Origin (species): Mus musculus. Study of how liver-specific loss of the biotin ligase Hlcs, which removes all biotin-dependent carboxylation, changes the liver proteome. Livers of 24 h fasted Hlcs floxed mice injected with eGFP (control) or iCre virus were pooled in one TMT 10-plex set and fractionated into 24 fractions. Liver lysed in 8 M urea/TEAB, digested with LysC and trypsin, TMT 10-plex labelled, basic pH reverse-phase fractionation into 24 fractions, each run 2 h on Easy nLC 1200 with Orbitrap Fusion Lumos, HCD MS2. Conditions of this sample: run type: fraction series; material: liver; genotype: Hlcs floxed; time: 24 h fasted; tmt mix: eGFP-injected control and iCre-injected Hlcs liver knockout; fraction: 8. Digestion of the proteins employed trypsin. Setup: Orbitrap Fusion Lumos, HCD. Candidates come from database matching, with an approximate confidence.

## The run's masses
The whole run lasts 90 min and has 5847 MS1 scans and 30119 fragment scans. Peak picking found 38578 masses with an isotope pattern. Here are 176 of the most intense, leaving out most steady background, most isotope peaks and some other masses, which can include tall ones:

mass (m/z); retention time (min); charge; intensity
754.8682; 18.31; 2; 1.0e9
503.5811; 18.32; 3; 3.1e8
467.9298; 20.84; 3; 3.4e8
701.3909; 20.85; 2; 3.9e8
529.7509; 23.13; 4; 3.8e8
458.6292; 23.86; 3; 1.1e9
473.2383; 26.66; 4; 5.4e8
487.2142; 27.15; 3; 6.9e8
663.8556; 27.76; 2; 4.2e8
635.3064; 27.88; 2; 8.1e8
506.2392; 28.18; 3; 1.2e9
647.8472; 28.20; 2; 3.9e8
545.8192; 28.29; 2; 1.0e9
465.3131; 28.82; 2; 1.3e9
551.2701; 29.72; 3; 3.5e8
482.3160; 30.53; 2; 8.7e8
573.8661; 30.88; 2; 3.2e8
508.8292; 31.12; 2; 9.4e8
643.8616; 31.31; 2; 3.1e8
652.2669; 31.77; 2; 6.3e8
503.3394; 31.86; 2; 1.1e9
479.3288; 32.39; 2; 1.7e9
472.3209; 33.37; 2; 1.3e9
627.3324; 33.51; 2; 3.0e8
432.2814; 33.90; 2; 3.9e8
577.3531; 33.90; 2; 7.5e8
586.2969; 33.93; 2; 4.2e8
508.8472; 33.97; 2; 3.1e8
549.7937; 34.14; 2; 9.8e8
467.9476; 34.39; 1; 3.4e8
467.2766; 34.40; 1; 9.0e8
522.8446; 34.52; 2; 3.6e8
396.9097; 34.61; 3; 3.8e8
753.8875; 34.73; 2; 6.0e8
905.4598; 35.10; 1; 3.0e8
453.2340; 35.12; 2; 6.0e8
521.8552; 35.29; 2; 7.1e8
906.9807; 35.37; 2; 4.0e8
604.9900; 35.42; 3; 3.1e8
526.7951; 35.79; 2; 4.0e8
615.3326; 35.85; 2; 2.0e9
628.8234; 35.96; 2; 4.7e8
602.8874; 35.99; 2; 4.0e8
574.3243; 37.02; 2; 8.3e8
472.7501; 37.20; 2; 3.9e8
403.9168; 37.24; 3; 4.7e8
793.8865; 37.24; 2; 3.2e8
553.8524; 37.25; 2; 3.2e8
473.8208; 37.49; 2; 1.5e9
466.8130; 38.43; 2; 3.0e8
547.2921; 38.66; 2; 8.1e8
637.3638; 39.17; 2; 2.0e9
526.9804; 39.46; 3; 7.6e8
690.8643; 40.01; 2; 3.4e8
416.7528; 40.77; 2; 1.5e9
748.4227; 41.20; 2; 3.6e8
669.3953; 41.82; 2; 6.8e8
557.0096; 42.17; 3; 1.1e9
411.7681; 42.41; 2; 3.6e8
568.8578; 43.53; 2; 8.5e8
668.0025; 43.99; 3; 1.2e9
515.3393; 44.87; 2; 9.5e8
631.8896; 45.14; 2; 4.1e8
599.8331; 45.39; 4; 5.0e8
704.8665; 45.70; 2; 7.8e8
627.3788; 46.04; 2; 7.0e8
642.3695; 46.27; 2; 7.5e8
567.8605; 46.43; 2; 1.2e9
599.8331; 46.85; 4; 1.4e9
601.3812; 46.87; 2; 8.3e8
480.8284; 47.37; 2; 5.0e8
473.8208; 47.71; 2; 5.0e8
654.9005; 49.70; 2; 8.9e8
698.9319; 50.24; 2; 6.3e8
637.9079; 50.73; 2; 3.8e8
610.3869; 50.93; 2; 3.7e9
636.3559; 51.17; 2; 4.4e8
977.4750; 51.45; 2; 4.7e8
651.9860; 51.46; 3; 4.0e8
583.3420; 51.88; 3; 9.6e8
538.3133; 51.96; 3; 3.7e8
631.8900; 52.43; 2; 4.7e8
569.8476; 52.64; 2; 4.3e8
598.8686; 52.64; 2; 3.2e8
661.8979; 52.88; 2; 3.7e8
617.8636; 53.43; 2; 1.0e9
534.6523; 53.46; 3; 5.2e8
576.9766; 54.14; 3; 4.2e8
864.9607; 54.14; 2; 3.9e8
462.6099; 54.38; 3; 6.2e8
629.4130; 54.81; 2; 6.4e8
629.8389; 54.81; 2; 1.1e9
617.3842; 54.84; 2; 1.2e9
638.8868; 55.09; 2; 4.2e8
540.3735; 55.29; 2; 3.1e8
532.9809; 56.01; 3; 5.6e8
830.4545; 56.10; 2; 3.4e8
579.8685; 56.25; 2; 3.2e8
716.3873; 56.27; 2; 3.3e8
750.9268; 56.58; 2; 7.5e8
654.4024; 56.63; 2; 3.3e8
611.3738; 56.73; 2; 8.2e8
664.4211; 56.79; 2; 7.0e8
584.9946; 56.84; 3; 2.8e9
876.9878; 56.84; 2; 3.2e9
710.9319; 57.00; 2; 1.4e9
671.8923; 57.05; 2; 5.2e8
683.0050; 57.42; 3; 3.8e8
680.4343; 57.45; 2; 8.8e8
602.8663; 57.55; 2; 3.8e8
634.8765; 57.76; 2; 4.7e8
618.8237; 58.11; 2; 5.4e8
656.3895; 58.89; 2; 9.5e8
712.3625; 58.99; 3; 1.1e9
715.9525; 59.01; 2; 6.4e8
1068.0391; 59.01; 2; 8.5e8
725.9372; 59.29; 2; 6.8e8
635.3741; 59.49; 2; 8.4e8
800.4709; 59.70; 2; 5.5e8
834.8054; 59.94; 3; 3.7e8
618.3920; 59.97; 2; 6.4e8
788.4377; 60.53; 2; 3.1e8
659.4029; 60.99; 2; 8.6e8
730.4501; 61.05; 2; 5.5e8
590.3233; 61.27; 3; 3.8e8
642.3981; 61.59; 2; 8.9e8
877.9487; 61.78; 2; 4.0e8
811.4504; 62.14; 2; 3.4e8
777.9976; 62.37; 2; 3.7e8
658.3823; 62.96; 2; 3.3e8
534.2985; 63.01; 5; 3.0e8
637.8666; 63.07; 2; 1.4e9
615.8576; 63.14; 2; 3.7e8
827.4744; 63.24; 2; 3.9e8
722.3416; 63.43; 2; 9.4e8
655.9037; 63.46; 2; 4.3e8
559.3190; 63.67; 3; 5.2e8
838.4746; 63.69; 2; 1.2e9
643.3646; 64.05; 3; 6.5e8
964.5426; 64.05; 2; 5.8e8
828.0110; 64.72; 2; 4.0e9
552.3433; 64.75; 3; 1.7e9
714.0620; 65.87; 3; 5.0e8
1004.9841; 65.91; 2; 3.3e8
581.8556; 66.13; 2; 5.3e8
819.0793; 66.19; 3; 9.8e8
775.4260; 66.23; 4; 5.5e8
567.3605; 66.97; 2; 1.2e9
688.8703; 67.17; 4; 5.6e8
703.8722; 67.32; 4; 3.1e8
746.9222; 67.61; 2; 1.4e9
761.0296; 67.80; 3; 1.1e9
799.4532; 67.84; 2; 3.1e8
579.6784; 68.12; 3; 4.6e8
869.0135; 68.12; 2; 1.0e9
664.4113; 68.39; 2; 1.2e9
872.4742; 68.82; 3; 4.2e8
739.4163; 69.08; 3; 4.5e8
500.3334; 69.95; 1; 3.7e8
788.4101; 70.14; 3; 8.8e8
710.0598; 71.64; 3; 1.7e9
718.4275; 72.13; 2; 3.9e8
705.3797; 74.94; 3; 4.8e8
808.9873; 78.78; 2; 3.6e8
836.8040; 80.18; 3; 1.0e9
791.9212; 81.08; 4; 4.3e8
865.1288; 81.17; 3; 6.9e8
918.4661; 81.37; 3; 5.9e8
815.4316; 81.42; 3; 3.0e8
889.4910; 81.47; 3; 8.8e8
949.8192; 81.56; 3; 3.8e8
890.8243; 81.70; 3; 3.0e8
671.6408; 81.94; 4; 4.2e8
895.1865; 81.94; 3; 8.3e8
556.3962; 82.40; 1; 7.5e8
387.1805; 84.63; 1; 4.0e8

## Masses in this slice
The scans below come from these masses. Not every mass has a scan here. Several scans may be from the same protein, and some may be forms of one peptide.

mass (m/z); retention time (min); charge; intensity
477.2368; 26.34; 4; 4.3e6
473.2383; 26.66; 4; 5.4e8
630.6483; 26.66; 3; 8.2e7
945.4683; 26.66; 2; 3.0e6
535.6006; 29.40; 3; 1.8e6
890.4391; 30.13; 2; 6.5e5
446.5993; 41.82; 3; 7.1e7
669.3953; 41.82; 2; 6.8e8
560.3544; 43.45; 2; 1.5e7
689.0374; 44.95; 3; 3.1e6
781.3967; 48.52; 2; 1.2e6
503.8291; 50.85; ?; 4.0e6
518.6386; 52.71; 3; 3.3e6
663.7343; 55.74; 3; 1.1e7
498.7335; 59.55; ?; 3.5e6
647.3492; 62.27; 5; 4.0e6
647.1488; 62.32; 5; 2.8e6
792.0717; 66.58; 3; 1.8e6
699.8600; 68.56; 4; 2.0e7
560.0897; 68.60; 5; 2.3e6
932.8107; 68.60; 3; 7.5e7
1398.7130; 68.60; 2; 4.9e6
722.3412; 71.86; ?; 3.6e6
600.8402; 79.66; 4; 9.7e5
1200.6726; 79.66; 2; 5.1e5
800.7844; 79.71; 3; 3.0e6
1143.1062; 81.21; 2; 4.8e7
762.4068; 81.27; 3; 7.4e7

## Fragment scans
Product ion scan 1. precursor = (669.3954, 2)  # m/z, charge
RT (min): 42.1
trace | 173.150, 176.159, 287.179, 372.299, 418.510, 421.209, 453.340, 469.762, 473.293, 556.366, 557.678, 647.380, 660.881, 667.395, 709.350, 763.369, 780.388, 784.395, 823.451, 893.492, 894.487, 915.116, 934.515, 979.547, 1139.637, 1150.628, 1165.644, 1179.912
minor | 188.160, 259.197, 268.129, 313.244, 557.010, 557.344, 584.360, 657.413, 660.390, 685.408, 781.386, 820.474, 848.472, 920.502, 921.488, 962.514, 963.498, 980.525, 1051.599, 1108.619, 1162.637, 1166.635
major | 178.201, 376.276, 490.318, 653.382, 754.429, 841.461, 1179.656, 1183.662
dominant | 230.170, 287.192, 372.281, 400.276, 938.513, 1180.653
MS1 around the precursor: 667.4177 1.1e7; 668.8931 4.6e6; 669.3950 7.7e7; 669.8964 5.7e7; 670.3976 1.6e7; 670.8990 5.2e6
Peptide candidates:
  [+229.1629]-GLPSTYNK[+229.1629] (0.99)
Interpreted peaks:
ion	m/z
whole tag	230.170
a1	259.197
b1	287.192
a2	372.281
y1	376.276
b2	400.276
y6++	469.762
y2-NH3	473.293
y2	490.318
a4	556.366
b4	584.360
y3	653.382
a5	657.413
parent-H2O++	660.390
parent-NH3++	660.881
b5-H2O	667.395
b5	685.408
y4	754.429
a6	820.474
y5-H2O	823.451
y5	841.461
b6	848.472
y6-H2O	920.502
y6-NH3	921.488
a7	934.515
y6	938.513
b7	962.514
y7	1051.599

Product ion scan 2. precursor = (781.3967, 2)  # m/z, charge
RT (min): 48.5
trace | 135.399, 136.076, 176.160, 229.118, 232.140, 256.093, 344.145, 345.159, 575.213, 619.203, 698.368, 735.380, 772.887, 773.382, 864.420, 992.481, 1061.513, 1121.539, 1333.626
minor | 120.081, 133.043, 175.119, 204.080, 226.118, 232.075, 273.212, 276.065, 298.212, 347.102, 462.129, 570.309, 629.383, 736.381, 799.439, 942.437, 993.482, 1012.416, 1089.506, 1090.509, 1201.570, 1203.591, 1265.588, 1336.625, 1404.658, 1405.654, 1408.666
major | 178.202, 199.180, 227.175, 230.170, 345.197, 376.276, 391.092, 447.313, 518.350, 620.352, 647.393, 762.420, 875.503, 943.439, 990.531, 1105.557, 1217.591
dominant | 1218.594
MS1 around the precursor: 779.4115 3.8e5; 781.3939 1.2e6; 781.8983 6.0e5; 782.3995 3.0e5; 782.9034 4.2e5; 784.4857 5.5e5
Peptide candidates:
  [+229.1629]-DPQQEDFLQGR (0.99)
Interpreted peaks:
ion	m/z
imm. F	120.081
y1	175.119
whole tag	230.170
y2	232.140
b1	345.197
b3	570.309
y5	620.352
b4	698.368
y6	735.380
parent-NH3++	772.887
parent-NH3++ M+1	773.382
y7	864.420
b6	942.437
y8	992.481
a7	1061.513
b7	1089.506
y10	1217.591

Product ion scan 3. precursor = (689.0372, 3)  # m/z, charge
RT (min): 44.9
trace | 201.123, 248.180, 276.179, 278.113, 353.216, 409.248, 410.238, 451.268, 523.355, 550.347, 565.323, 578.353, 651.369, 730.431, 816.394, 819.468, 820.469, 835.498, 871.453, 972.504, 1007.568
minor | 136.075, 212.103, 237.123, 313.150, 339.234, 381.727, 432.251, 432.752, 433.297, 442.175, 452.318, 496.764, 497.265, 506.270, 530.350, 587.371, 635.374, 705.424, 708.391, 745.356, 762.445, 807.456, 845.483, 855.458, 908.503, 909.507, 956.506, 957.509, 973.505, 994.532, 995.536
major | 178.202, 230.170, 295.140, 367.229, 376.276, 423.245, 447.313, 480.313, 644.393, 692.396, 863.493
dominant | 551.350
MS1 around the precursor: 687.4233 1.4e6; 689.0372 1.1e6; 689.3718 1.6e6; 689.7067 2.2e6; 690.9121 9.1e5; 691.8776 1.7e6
Peptide candidates:
  [+229.1629]-HLAPGGTM[+15.9949]VTYGGMAK[+229.1629] (0.85)
  [+229.1629]-HLAPGGTMVTYGGM[+15.9949]AK[+229.1629] (0.10)
Too few site-determining ions to place the modification firmly.
Interpreted peaks for the first candidate:
ion	m/z
imm. Y	136.075
internal VT	201.123
internal PGG	212.103
whole tag	230.170
b3++	276.179
internal YGG	278.113
internal PGGT	313.150
a1	339.234
b5++	353.216
b1	367.229
y1	376.276
b6++	381.727
b7-H2O++	423.245
b7++	432.251
y2	447.313
a2	452.318
b2	480.313
b8-H2O++	496.764
b8-H2O++ M+1	497.265
a3	523.355
b3	551.350
y3	578.353
y4	635.374
y5	692.396
b5	705.424
b6	762.445
a7	835.498
b7-H2O	845.483
y6	855.458
b7	863.493
y7	956.506
y7 M+1	957.509

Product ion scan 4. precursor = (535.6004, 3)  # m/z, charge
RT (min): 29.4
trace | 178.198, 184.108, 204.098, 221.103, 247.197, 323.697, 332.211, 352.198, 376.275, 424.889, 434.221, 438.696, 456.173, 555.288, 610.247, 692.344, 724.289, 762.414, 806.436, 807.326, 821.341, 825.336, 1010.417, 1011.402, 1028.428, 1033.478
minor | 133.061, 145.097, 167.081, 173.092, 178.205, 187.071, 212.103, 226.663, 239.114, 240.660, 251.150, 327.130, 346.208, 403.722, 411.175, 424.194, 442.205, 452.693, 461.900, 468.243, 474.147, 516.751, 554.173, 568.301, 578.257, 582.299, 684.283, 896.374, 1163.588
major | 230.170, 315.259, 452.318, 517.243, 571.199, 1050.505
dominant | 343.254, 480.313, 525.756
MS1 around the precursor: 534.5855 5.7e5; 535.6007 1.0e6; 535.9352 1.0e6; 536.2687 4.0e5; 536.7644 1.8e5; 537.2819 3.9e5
Peptide candidates:
  [+229.1629]-LHPNDEDIHTAN (0.99)
Interpreted peaks:
ion	m/z
y1	133.061
internal TA-CO	145.097
internal TA	173.092
internal PN-CO	184.108
y2-NH3	187.071
y2	204.098
internal PN	212.103
internal HT-H2O	221.103
whole tag	230.170
internal HT	239.114
b2++	240.660
internal IH	251.150
a1	315.259
internal PND	327.130
b1	343.254
b4++	346.208
internal IHT	352.198
b5++	403.722
y4-H2O	424.194
y4	442.205
a2	452.318
internal PNDE	456.173
b6++	468.243
internal NDED	474.147
b2	480.313
b7-H2O++	516.751
b7-NH3++	517.243
b7++	525.756
y5	555.288
internal PNDED	571.199
b8++	582.299
internal PNDEDI	684.283
b10-H2O++	692.344
b5	806.436
y8-H2O	896.374
y9-H2O	1010.417
y9-NH3	1011.402
y9	1028.428
b7-NH3	1033.478
b7	1050.505
b8	1163.588

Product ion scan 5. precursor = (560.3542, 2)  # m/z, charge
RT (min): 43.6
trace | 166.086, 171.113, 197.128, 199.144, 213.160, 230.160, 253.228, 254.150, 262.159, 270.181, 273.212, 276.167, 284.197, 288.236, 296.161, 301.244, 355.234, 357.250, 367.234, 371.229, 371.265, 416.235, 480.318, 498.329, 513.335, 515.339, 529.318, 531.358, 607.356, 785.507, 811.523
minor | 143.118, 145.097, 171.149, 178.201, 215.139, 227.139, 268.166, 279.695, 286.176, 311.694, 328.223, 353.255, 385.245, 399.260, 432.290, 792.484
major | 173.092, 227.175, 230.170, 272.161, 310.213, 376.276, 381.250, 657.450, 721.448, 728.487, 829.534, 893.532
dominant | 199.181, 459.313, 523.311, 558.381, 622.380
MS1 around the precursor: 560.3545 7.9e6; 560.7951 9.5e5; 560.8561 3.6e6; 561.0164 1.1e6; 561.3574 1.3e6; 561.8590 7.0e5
Peptide candidates:
  LITAVVM[+15.9949]K[+229.1629] (0.99)
Interpreted peaks:
ion	m/z
internal AV-CO	143.118
internal TA-CO	145.097
internal AV	171.113
internal VV-CO	171.149
internal TA	173.092
internal IT-H2O	197.128
internal VV	199.144
a2	199.181
internal IT	215.139
b2	227.175
whole tag	230.170
internal TAV-H2O	254.150
internal ITA-H2O	268.166
internal AVV	270.181
internal TAV	272.161
internal ITA	286.176
b3-H2O	310.213
b3	328.223
internal TAVV	371.229
a4	371.265
y1	376.276
b4-H2O	381.250
internal ITAV	385.245
b4	399.260
y2-CH4SO	459.313
b5-H2O	480.318
b5	498.329
y2	523.311
y3-CH4SO	558.381
y3	622.380
y4-CH4SO	657.450
y4	721.448
y5-CH4SO	728.487
y5	792.484
y6-CH4SO	829.534
y6	893.532

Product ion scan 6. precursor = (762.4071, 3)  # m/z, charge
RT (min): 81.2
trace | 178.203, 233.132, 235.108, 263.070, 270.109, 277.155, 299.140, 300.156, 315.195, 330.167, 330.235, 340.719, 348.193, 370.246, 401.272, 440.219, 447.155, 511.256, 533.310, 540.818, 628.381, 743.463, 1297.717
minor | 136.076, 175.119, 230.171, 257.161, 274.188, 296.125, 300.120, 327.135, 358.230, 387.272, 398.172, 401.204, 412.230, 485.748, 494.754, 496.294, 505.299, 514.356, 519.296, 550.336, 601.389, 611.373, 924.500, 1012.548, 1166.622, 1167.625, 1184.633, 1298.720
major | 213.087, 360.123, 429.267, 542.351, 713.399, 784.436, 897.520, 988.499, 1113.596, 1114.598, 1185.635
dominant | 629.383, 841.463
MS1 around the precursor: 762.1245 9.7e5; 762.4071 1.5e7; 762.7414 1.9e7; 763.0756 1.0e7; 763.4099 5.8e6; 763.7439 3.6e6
Peptide candidates:
  [+229.1629]-QALSPDM[+15.9949]LATDLAYYLVR (0.99)
Interpreted peaks:
ion	m/z
imm. Y	136.076
y1	175.119
internal PD	213.087
whole tag	230.171
internal AY	235.108
y2-NH3	257.161
internal DM[+15.9949]	263.070
y2	274.188
internal YL	277.155
internal YY-CO	299.140
internal SPD	300.120
internal DLA	300.156
internal YY	327.135
internal TDL	330.167
a1	330.235
internal LAY	348.193
b1	358.230
internal PDM[+15.9949]	360.123
y3-NH3	370.246
y3	387.272
internal AYY	398.172
internal LATD	401.204
a2	401.272
b2	429.267
internal YYL	440.219
internal SPDM[+15.9949]	447.155
internal LAYY	511.256
a3	514.356
y4-NH3	533.310
b3	542.351
y4	550.336
a4	601.389
b4-H2O	611.373
b4	629.383
y5	713.399
y6	784.436
b6	841.463
y7	897.520
b7-CH4SO	924.500
b7	988.499
y8	1012.548
y9	1113.596
y9 M+1	1114.598
y10-H2O	1166.622
y10-H2O M+1	1167.625
y10	1184.633
y10 M+1	1185.635
y11	1297.717
y11 M+1	1298.720

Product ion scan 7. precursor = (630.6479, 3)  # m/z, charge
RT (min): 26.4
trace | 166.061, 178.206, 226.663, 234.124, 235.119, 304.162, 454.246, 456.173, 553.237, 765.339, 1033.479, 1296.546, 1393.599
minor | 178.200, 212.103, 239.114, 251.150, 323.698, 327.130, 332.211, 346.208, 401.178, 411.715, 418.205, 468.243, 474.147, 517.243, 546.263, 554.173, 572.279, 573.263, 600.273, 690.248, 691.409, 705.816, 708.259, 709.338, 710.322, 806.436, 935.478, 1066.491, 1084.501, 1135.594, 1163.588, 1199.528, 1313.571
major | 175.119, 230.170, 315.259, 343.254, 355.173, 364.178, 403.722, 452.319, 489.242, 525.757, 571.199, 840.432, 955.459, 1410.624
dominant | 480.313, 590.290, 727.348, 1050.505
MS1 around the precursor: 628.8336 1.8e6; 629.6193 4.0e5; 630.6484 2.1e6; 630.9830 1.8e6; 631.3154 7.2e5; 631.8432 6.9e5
Against scan 4, this peptide measures about 285.14 Da heavier. Shared peaks include scan 4's b2, b4++, b5, b5++, b6++, b7, b7++ and b8. Moved by the same mass: that scan's y1 to 418.205 (y3 here), y2 to 489.242 (y4 here), y4 to 727.348 (y6 here), y5 to 840.432 (y7 here), y9 to 1313.571 (y11 here).
Peptide candidates:
  [+229.1629]-LHPNDEDIHTANER (0.99)
Interpreted peaks:
ion	m/z
y1	175.119
internal PN	212.103
whole tag	230.170
internal HP	235.119
internal HT	239.114
internal IH	251.150
y2	304.162
a1	315.259
internal PND	327.130
b1	343.254
b4++	346.208
y6-H2O++	355.173
y6++	364.178
y3-NH3	401.178
b5++	403.722
y7-H2O++	411.715
y3	418.205
a2	452.319
internal PNDE	456.173
b6++	468.243
internal NDED	474.147
b2	480.313
y4	489.242
b7-NH3++	517.243
b7++	525.757
internal PNDED	571.199
y5-H2O	572.279
y5-NH3	573.263
y5	590.290
y10++	600.273
b4	691.409
y12++	705.816
y6-H2O	709.338
y6-NH3	710.322
y6	727.348
y13-H2O++	765.339
b5	806.436
y7	840.432
b6	935.478
y8	955.459
b7-NH3	1033.479
b7	1050.505
y9-H2O	1066.491
y9	1084.501
a8	1135.594
b8	1163.588
y10	1199.528
y11-NH3	1296.546
y11	1313.571
y12-NH3	1393.599
y12	1410.624

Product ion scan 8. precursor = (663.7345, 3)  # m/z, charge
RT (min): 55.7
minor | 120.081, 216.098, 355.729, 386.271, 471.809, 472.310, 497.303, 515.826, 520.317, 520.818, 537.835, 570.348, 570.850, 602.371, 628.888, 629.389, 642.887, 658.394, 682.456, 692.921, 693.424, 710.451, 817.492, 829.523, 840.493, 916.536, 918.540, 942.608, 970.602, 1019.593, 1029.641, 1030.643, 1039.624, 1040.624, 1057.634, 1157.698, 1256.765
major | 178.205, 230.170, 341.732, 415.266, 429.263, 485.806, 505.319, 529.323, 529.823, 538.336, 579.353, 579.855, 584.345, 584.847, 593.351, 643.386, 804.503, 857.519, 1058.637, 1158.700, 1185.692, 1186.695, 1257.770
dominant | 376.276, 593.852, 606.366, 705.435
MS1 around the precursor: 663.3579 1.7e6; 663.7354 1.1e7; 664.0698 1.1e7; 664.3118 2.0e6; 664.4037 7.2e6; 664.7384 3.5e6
Peptide candidates:
  [+229.1629]-RQPVFISQVVTEK[+229.1629] (0.99)
Interpreted peaks:
ion	m/z
imm. F	120.081
internal SQ	216.098
whole tag	230.170
b4++	355.729
y1	376.276
b1	386.271
b5++	429.263
b6++	485.806
b2-NH3	497.303
y2	505.319
b7-H2O++	520.317
b7++	529.323
b7++ M+1	529.823
b8-H2O++	584.345
b8-H2O++ M+1	584.847
b8++	593.351
y3	606.366
b9++	642.887
a4	682.456
b4-NH3	693.424
y4	705.435
b4	710.451
y5	804.503
a5	829.523
b5-NH3	840.493
b5	857.519
a6	942.608
b6	970.602
y7	1019.593
a7	1029.641
a7 M+1	1030.643
b7-H2O	1039.624
b7	1057.634
a8	1157.698
b8	1185.692

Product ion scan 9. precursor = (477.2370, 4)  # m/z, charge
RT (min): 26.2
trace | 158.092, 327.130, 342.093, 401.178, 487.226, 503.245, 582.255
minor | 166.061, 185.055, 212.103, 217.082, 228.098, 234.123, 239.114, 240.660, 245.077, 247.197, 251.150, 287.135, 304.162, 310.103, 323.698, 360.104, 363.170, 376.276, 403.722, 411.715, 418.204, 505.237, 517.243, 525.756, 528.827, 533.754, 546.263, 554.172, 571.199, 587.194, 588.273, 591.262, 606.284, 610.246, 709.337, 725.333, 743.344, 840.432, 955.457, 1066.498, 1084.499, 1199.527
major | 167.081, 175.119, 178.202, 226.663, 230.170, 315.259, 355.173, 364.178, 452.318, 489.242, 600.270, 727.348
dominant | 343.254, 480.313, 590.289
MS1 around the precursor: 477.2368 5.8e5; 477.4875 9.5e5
Compared with scan 7, the neutral mass is about 16.00 Da heavier. Shared peaks include that scan's y5, y6, y6++, y7, y8, y9, y10 and y10++. Moved by the same mass, divided by the ion's charge: scan 7's b5++ to 411.715, b7 to 1066.498, b7++ to 533.754.
Peptide candidates:
  [+229.1629]-LHP[+15.9949]NDEDIHTANER (0.75)
Interpreted peaks:
ion	m/z
y1-NH3	158.092
y1	175.119
internal DE-CO	217.082
internal P[+15.9949]N	228.098
whole tag	230.170
internal HT	239.114
b2++	240.660
internal DE	245.077
internal IH	251.150
y2-NH3	287.135
y2	304.162
a1	315.259
internal DED-H2O	342.093
b1	343.254
y6-H2O++	355.173
internal DED	360.104
y6++	364.178
y3-NH3	401.178
b5++	411.715
y3	418.204
a2	452.318
b2	480.313
y4	489.242
b7++	533.754
internal P[+15.9949]NDED	587.194
y5	590.289
y10-H2O++	591.262
y10++	600.270
y6	727.348
y7	840.432
y8	955.457
b7	1066.498
y9	1084.499
y10	1199.527

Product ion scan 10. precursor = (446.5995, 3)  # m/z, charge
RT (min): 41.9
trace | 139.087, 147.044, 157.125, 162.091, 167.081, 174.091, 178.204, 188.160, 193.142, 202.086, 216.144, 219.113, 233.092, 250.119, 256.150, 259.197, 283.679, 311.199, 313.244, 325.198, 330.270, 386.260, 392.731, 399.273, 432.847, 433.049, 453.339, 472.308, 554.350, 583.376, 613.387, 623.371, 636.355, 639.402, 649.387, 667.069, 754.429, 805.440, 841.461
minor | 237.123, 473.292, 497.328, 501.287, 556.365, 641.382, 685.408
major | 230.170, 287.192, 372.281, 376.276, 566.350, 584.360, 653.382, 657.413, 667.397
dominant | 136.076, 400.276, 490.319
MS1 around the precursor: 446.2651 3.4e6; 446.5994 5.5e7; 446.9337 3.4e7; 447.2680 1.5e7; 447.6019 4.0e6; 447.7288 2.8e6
The same neutral mass as scan 1, in a different charge state and at about the same time. The peaks in common include that scan's b2, b4, b5, y1, y2, y3, y4 and y5.
Peptide candidates:
  [+229.1629]-GLPSTYNK[+229.1629] (0.99)
Interpreted peaks:
ion	m/z
imm. Y	136.076
whole tag	230.170
a1	259.197
b1	287.192
a2	372.281
y1	376.276
b2	400.276
y2-H2O	472.308
y2-NH3	473.292
y2	490.319
b3	497.328
a4	556.365
b4-H2O	566.350
b4	584.360
y3-NH3	636.355
y3	653.382
a5	657.413
b5-H2O	667.397
b5	685.408
y4	754.429
y5	841.461

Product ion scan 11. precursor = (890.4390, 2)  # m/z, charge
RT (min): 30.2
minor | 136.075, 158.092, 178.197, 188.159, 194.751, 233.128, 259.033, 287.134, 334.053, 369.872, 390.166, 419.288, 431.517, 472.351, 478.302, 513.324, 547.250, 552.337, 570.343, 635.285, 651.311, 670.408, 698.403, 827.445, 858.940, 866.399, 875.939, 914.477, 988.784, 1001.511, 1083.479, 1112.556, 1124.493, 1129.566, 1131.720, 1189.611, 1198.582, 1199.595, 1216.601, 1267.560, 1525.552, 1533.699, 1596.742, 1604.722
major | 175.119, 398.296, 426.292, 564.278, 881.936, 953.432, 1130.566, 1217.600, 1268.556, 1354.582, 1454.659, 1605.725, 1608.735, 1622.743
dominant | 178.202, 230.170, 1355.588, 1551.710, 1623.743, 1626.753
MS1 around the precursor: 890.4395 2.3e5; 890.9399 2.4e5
Peptide candidates:
  [+229.1629]-PVSGQESSQSPYER (0.99)
Interpreted peaks:
ion	m/z
imm. Y	136.075
y1-NH3	158.092
y1	175.119
whole tag	230.170
y2-NH3	287.134
internal PYE	390.166
a2	398.296
b2	426.292
b3	513.324
y4-NH3	547.250
b4-H2O	552.337
y4	564.278
b4	570.343
y5	651.311
a5	670.408
b5	698.403
b6	827.445
y7	866.399
b7	914.477
y8	953.432
b8	1001.511
b9	1129.566
b10-H2O	1198.582
b10-H2O M+1	1199.595
b10	1216.601
y11	1267.560
y12	1354.582

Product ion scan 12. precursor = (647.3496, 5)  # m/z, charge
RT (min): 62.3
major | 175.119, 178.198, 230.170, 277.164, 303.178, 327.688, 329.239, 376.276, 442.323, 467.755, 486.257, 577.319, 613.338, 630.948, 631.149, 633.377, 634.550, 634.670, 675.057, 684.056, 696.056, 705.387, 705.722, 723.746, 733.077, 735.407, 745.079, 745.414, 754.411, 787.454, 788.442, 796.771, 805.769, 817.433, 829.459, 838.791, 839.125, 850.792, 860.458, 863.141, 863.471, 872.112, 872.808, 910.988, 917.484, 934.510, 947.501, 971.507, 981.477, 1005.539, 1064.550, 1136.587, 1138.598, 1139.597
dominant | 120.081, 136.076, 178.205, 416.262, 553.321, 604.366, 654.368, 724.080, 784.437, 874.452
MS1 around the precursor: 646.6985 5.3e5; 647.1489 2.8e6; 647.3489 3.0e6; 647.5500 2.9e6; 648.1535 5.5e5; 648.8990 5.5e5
Peptide candidates:
  [+229.1629]-VLIGTM[+15.9949]VDRAEAERDVLFPGYTHLQR via the M+1 peak (0.90)
Interpreted peaks:
ion	m/z
imm. F	120.081
imm. Y	136.076
y1	175.119
whole tag	230.170
y4++	277.164
y2	303.178
y5++	327.688
b1	329.239
y3	416.262
b2	442.323
y8++	486.257
y4	553.321
b15+++	634.670
y5	654.368
b17+++	705.387
b17+++ M+1	705.722
b18+++	754.411
b20+++	805.769
y6	817.433
y7	874.452
y8	971.507

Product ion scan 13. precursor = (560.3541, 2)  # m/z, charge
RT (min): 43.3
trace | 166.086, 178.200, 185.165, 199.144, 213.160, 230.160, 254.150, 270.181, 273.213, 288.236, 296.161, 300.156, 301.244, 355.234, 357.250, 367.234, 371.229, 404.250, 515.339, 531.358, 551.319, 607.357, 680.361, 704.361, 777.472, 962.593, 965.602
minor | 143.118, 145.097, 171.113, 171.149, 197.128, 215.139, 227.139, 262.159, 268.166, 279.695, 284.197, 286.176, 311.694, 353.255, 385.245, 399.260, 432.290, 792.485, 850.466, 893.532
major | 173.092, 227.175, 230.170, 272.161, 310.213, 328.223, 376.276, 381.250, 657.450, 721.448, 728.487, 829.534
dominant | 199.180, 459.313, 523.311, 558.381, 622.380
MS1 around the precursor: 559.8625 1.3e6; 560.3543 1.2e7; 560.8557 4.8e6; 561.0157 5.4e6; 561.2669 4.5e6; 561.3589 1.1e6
Same precursor as scan 5 and at about the same time. Shared peaks include that scan's b3, b4, y1, y2, y3, y4, y5 and y6.
Peptide candidates:
  LITAVVM[+15.9949]K[+229.1629] (0.99)
Interpreted peaks:
ion	m/z
a2	199.180
b2	227.175
whole tag	230.170
internal TAV-H2O	254.150
internal ITA-H2O	268.166
internal AVV	270.181
internal TAV	272.161
internal ITA	286.176
b3-H2O	310.213
b3	328.223
internal TAVV	371.229
y1	376.276
b4-H2O	381.250
internal ITAV	385.245
b4	399.260
y2-CH4SO	459.313
y2	523.311
y3-CH4SO	558.381
y3	622.380
y4-CH4SO	657.450
y4	721.448
y5-CH4SO	728.487
y5	792.485
y6-CH4SO	829.534
y6	893.532

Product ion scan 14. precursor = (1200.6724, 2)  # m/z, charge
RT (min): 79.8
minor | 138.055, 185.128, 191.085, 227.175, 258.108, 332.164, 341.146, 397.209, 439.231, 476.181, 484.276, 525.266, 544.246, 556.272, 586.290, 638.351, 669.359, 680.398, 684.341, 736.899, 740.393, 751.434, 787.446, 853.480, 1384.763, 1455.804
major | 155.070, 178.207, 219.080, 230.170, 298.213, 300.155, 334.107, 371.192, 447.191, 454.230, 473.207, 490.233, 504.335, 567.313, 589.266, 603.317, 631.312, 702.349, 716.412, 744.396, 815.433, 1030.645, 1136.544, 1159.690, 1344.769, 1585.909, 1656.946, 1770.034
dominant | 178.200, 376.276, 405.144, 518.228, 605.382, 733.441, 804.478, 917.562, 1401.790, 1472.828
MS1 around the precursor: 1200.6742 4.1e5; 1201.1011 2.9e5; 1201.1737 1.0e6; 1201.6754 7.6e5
Peptide candidates:
  M[+15.9949]ADAIILAIAGGQELLAQTQK[+229.1629] (0.99)
Interpreted peaks:
ion	m/z
internal AI	185.128
a2	191.085
b2	219.080
internal II	227.175
whole tag	230.170
internal QE	258.108
internal AII	298.213
internal DAI	300.155
b3	334.107
b4-CH4SO	341.146
internal QEL	371.192
y1	376.276
b4	405.144
b5-CH4SO	454.230
internal QELL	484.276
a5	490.233
y2	504.335
b5	518.228
b6-CH4SO	567.313
a6	603.317
y3	605.382
b6	631.312
b7-CH4SO	680.398
y4-NH3	716.412
y4	733.441
b7	744.396
b8-CH4SO	751.434
y5-NH3	787.446
y5	804.478
b8	815.433
y6	917.562
y7	1030.645
y8	1159.690
y10	1344.769
y11-NH3	1384.763
y11	1401.790
y12-NH3	1455.804
y12	1472.828
y13	1585.909
y14	1656.946
y15	1770.034

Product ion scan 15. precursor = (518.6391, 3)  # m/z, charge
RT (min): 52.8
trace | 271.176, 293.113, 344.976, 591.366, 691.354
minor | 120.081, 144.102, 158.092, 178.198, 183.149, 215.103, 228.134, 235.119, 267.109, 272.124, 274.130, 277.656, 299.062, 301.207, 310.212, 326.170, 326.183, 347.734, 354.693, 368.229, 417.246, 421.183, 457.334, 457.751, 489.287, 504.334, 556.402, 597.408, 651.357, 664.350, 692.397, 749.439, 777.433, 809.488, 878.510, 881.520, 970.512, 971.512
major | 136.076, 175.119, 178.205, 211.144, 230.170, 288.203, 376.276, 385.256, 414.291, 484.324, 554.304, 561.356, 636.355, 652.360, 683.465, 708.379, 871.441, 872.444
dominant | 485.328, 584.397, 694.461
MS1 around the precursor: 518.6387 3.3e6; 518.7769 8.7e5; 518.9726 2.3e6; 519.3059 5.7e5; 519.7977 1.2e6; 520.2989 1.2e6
Peptide candidates:
  [+229.1629]-ALAVVYGPHEIR (0.99)
Interpreted peaks:
ion	m/z
imm. Y	136.076
y1-NH3	158.092
y1	175.119
whole tag	230.170
internal PH	235.119
internal HE	267.109
y2-NH3	271.176
y4++	277.656
y2	288.203
b1	301.207
y5++	326.183
y6++	354.693
b2	414.291
y3	417.246
internal GPHE	421.183
a3	457.334
b3	485.328
y4	554.304
a4	556.402
b4	584.397
y5	651.357
b5	683.465
y6-NH3	691.354
y6	708.379
y7	871.441
y8	970.512

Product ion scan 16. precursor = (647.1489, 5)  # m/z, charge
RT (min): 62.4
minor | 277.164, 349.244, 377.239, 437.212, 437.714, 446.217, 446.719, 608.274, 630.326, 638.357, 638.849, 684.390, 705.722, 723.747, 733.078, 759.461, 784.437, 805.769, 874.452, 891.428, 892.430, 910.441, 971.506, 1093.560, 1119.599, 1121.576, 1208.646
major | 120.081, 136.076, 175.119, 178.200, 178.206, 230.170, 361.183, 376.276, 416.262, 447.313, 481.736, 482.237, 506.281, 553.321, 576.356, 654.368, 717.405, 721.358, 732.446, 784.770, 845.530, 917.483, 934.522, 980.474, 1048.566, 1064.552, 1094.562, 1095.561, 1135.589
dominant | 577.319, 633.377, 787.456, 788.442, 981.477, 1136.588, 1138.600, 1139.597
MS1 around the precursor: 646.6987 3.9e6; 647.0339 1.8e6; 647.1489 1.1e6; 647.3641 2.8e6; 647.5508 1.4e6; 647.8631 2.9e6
Peptide candidates:
  [+229.1629]-VLIGTM[+15.9949]VDRAEAERDVLFPGYTHLQR (0.90)
Interpreted peaks:
ion	m/z
imm. F	120.081
imm. Y	136.076
y1	175.119
whole tag	230.170
y4++	277.164
y3	416.262
y4	553.321
y5	654.368
b20+++	805.769
y7	874.452
y8	971.506
b17-H2O++	1048.566

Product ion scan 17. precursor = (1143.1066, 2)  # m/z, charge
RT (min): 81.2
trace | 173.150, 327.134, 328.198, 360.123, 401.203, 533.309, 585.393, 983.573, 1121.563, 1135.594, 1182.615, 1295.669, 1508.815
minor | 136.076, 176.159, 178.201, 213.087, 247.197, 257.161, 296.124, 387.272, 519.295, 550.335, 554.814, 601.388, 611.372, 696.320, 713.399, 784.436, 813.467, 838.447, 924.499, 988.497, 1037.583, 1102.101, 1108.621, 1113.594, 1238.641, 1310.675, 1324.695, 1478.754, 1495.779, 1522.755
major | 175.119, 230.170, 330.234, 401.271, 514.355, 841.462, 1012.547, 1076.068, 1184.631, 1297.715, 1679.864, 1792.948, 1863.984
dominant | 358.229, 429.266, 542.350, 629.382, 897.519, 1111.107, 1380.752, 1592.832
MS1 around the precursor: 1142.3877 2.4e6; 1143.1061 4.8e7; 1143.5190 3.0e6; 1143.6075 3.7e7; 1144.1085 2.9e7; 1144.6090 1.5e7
The same neutral mass as scan 6, at another charge and at about the same time. Recurring here: scan 6's y4, y5, y6, y7, y8, y9, y10 and y11.
Peptide candidates:
  [+229.1629]-QALSPDM[+15.9949]LATDLAYYLVR (0.99)
Interpreted peaks:
ion	m/z
imm. Y	136.076
y1	175.119
internal PD	213.087
whole tag	230.170
y2-NH3	257.161
internal YY	327.134
a1	330.234
b1	358.229
internal PDM[+15.9949]	360.123
y3	387.272
internal LATD	401.203
a2	401.271
b2	429.266
a3	514.355
y4-NH3	533.309
b3	542.350
y4	550.335
a4	601.388
b4-H2O	611.372
b4	629.382
y5	713.399
y6	784.436
a6	813.467
b6	841.462
y7	897.519
b7-CH4SO	924.499
b7	988.497
y8	1012.547
b8-CH4SO	1037.583
b9-CH4SO	1108.621
parent-CH4SO++	1111.107
y9	1113.594
y10	1184.631
y11	1297.715
b11-CH4SO	1324.695
y12-CH4SO	1380.752
y13-CH4SO	1495.779
b13-CH4SO	1508.815
y14-CH4SO	1592.832
y15-CH4SO	1679.864
y16-CH4SO	1792.948
y17-CH4SO	1863.984

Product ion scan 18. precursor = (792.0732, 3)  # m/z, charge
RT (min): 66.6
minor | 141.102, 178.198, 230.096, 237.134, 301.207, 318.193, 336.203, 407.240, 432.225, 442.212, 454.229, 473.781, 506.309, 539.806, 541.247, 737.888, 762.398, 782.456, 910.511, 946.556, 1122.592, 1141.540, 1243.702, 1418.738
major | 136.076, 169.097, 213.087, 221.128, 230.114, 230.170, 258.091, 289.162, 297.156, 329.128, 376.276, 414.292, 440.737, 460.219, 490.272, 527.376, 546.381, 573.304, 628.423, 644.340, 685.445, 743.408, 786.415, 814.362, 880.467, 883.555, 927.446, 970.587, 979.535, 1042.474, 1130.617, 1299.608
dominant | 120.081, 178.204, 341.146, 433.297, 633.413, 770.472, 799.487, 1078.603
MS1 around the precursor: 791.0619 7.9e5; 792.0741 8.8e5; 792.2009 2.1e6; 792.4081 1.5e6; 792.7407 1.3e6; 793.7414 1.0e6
Peptide candidates:
  [+229.1629]-ALLTGNFESAVDLC[+57.0215]LHDNR (0.99)
Interpreted peaks:
ion	m/z
imm. F	120.081
whole tag	230.170
y2	289.162
b1	301.207
b2	414.292
b3	527.376
y4	541.247
b4	628.423
b5	685.445
b6-NH3	782.456
b6	799.487
y6	814.362
y7	927.446
b7	946.556
y8	1042.474
y9	1141.540
y11	1299.608

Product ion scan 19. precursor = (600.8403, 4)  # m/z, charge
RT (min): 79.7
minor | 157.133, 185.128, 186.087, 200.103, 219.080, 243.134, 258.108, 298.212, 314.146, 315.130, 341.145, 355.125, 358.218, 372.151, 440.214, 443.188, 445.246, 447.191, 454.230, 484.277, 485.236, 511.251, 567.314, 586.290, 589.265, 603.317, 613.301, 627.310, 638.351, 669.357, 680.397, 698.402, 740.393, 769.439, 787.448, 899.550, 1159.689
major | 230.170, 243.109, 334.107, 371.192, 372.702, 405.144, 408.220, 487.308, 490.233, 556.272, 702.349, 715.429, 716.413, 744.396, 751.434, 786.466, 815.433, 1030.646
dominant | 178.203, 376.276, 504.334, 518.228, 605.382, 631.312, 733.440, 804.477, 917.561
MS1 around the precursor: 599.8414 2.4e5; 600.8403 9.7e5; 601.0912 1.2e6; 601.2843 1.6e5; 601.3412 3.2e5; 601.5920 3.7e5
Same neutral mass as scan 14, in a different charge state and at about the same time. Recurring here: that scan's y1, y2, y3, y4, y5, y6, y7 and y8.
Peptide candidates:
  M[+15.9949]ADAIILAIAGGQELLAQTQK[+229.1629] (0.99)
Interpreted peaks:
ion	m/z
internal AI-CO	157.133
internal AI	185.128
internal GQ	186.087
internal AQ	200.103
b2	219.080
whole tag	230.170
internal GGQ	243.109
internal EL	243.134
internal QE	258.108
internal AII	298.212
internal AGGQ	314.146
internal GQE	315.130
b3	334.107
b4-CH4SO	341.145
y4-H2O++	358.218
internal QEL	371.192
internal GGQE	372.151
y1	376.276
b4	405.144
b5-CH4SO	454.230
internal QELL	484.277
y2-NH3	487.308
a5	490.233
y2	504.334
b5	518.228
b6-CH4SO	567.314
a6	603.317
y3	605.382
b6-H2O	613.301
b6	631.312
b7-CH4SO	680.397
y4-H2O	715.429
y4-NH3	716.413
y4	733.440
b7	744.396
b8-CH4SO	751.434
y5-H2O	786.466
y5-NH3	787.448
y5	804.477
b8	815.433
y6-H2O	899.550
y6	917.561
y7	1030.646
y8	1159.689

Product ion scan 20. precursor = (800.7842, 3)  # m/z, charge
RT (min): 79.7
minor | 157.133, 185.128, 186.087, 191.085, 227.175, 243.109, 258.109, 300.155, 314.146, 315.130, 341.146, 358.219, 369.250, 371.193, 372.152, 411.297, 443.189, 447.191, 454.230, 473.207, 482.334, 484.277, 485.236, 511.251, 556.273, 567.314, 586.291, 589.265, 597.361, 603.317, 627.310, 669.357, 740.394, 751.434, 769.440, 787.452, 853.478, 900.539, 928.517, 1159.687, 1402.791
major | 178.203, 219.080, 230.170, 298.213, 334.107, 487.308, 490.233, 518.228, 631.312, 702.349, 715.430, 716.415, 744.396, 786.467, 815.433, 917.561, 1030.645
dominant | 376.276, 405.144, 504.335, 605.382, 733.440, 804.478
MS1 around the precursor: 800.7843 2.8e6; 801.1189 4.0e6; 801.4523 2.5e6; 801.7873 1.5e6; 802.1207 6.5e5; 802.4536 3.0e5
Same neutral mass as scan 14, in a different charge state and at about the same time. Recurring here: scan 14's y1, y2, y3, y4, y5, y6, y7 and y8.
Peptide candidates:
  M[+15.9949]ADAIILAIAGGQELLAQTQK[+229.1629] (0.99)
Interpreted peaks:
ion	m/z
internal AI-CO	157.133
internal AI	185.128
internal GQ	186.087
a2	191.085
b2	219.080
internal II	227.175
whole tag	230.170
internal GGQ	243.109
internal QE	258.109
internal AII	298.213
internal DAI	300.155
internal AGGQ	314.146
internal GQE	315.130
b3	334.107
b4-CH4SO	341.146
y4-H2O++	358.219
internal LAIA	369.250
internal QEL	371.193
internal GGQE	372.152
y1	376.276
b4	405.144
internal AIIL	411.297
b5-CH4SO	454.230
internal QELL	484.277
y2-NH3	487.308
a5	490.233
y2	504.335
b5	518.228
b6-CH4SO	567.314
a6	603.317
y3	605.382
b6	631.312
y4-H2O	715.430
y4-NH3	716.415
y4	733.440
b7	744.396
b8-CH4SO	751.434
y5-H2O	786.467
y5-NH3	787.452
y5	804.478
b8	815.433
y6-NH3	900.539
y6	917.561
b9	928.517
y7	1030.645
y8	1159.687

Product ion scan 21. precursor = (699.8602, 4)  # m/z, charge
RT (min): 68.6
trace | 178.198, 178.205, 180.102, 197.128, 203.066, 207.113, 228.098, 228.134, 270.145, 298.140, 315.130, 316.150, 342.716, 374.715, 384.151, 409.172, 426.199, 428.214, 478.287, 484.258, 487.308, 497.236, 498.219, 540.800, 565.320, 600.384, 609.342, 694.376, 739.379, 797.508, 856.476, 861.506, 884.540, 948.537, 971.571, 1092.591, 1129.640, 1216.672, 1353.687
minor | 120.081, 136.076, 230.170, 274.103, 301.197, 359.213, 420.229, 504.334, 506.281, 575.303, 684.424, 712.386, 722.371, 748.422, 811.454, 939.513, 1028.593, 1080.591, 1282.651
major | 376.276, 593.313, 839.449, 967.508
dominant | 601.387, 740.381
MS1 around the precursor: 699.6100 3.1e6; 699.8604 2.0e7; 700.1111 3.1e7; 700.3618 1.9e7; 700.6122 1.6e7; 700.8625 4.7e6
Peptide candidates:
  [+229.1629]-EFSFVQLSDAYSTGSSLM[+15.9949]PQK[+229.1629] (0.99)
Interpreted peaks:
ion	m/z
imm. F	120.081
imm. Y	136.076
internal SD	203.066
internal VQ	228.134
whole tag	230.170
internal SDA	274.103
internal LSD-H2O	298.140
y3++	301.197
internal LSD	316.150
y4-CH4SO++	342.716
b1	359.213
y4++	374.715
y1	376.276
internal YSTG	409.172
a2	478.287
y2-NH3	487.308
y2	504.334
b2	506.281
a3	565.320
b3-H2O	575.303
b3	593.313
y3	601.387
y4-CH4SO	684.424
a4	712.386
y11++	722.371
b4	740.381
y4	748.422
y5-CH4SO	797.508
a5	811.454
b5	839.449
y5	861.506
y6-CH4SO	884.540
a6	939.513
y6	948.537
b6	967.508
y7-CH4SO	971.571
y8-CH4SO	1028.593
b7	1080.591
y8	1092.591
y9-CH4SO	1129.640
y10-CH4SO	1216.672
b9	1282.651
b10	1353.687

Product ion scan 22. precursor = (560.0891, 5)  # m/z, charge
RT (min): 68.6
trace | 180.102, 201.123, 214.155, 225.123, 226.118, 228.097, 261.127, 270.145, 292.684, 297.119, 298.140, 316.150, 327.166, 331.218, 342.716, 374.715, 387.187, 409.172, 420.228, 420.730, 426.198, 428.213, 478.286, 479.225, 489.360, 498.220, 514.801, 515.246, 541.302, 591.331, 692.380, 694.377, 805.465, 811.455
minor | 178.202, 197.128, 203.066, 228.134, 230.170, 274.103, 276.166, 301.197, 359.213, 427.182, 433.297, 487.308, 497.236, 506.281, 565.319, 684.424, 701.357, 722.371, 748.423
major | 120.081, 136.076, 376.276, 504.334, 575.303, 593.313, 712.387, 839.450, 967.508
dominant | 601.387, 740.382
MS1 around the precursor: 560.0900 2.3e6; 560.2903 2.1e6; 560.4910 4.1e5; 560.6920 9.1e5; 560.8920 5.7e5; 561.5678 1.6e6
The same neutral mass as scan 21, in a different charge state and at about the same time. Shared peaks include scan 21's b6, y1, y2, y3, y3++, y4, y4++ and y11++.
Peptide candidates:
  [+229.1629]-EFSFVQLSDAYSTGSSLM[+15.9949]PQK[+229.1629] (0.99)
Interpreted peaks:
ion	m/z
imm. F	120.081
imm. Y	136.076
internal LS	201.123
internal SD	203.066
internal PQ	226.118
internal VQ	228.134
whole tag	230.170
internal LM[+15.9949]	261.127
internal SDA	274.103
y3-NH3++	292.684
internal LSD-H2O	298.140
y3++	301.197
internal LSD	316.150
a1	331.218
y4-CH4SO++	342.716
b1	359.213
y4++	374.715
y1	376.276
internal LSDA	387.187
internal YSTG	409.172
a2	478.286
y2-NH3	487.308
y2	504.334
b2	506.281
a3	565.319
b3-H2O	575.303
b3	593.313
y3	601.387
y4-CH4SO	684.424
a4	712.387
y11++	722.371
b4	740.382
y4	748.423
a5	811.455
b5	839.450
b6	967.508

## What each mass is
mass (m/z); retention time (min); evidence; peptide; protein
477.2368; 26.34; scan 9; [+229.1629]-LHP[+15.9949]NDEDIHTANER (uncertain); Asl, if the peptide is right
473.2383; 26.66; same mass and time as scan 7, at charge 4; [+229.1629]-LHPNDEDIHTANER; Asl
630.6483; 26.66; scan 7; [+229.1629]-LHPNDEDIHTANER; Asl
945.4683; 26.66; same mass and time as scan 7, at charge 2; [+229.1629]-LHPNDEDIHTANER; Asl
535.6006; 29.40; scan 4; [+229.1629]-LHPNDEDIHTAN; Asl
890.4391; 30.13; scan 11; [+229.1629]-PVSGQESSQSPYER; Sec31a
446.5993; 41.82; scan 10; [+229.1629]-GLPSTYNK[+229.1629]; Asl
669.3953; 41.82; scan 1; [+229.1629]-GLPSTYNK[+229.1629]; Asl
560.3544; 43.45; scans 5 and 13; LITAVVM[+15.9949]K[+229.1629]; Sec31a
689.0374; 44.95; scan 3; [+229.1629]-HLAPGGTM[+15.9949]VTYGGMAK[+229.1629] (site uncertain); Mecr
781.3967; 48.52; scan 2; [+229.1629]-DPQQEDFLQGR; Ubr4
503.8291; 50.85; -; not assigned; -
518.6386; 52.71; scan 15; [+229.1629]-ALAVVYGPHEIR; Exosc4
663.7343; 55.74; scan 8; [+229.1629]-RQPVFISQVVTEK[+229.1629]; Sec31a
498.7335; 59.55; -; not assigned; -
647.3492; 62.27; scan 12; [+229.1629]-VLIGTM[+15.9949]VDRAEAERDVLFPGYTHLQR via the M+1 peak; Asl
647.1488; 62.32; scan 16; [+229.1629]-VLIGTM[+15.9949]VDRAEAERDVLFPGYTHLQR; Asl
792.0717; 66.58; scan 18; [+229.1629]-ALLTGNFESAVDLC[+57.0215]LHDNR; Sec31a
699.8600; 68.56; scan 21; [+229.1629]-EFSFVQLSDAYSTGSSLM[+15.9949]PQK[+229.1629]; Asl
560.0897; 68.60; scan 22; [+229.1629]-EFSFVQLSDAYSTGSSLM[+15.9949]PQK[+229.1629]; Asl
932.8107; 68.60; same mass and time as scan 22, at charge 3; [+229.1629]-EFSFVQLSDAYSTGSSLM[+15.9949]PQK[+229.1629]; Asl
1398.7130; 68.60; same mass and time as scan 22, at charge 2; [+229.1629]-EFSFVQLSDAYSTGSSLM[+15.9949]PQK[+229.1629]; Asl
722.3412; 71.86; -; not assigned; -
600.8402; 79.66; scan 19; M[+15.9949]ADAIILAIAGGQELLAQTQK[+229.1629]; Sec31a
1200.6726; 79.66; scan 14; M[+15.9949]ADAIILAIAGGQELLAQTQK[+229.1629]; Sec31a
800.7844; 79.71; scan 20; M[+15.9949]ADAIILAIAGGQELLAQTQK[+229.1629]; Sec31a
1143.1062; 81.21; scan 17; [+229.1629]-QALSPDM[+15.9949]LATDLAYYLVR; Asl
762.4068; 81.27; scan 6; [+229.1629]-QALSPDM[+15.9949]LATDLAYYLVR; Asl

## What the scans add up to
- Scans 1, 4, 6, 7, 10, 12, 16, 17, 21 and 22: 6 peptides of Argininosuccinate lyase (Asl, Q91YI0). These scans cover residues 81-94, 138-163, 267-287, 316-323 and 362-379 of its 464 residues. Scan 9 may belong here too.
- Scans 5, 8, 11, 13, 14, 18, 19 and 20: 5 peptides of Protein transport protein Sec31A (Sec31a, Q3UPL0). These scans cover residues 423-435, 575-614, 627-634 and 792-805 of its 1230 residues.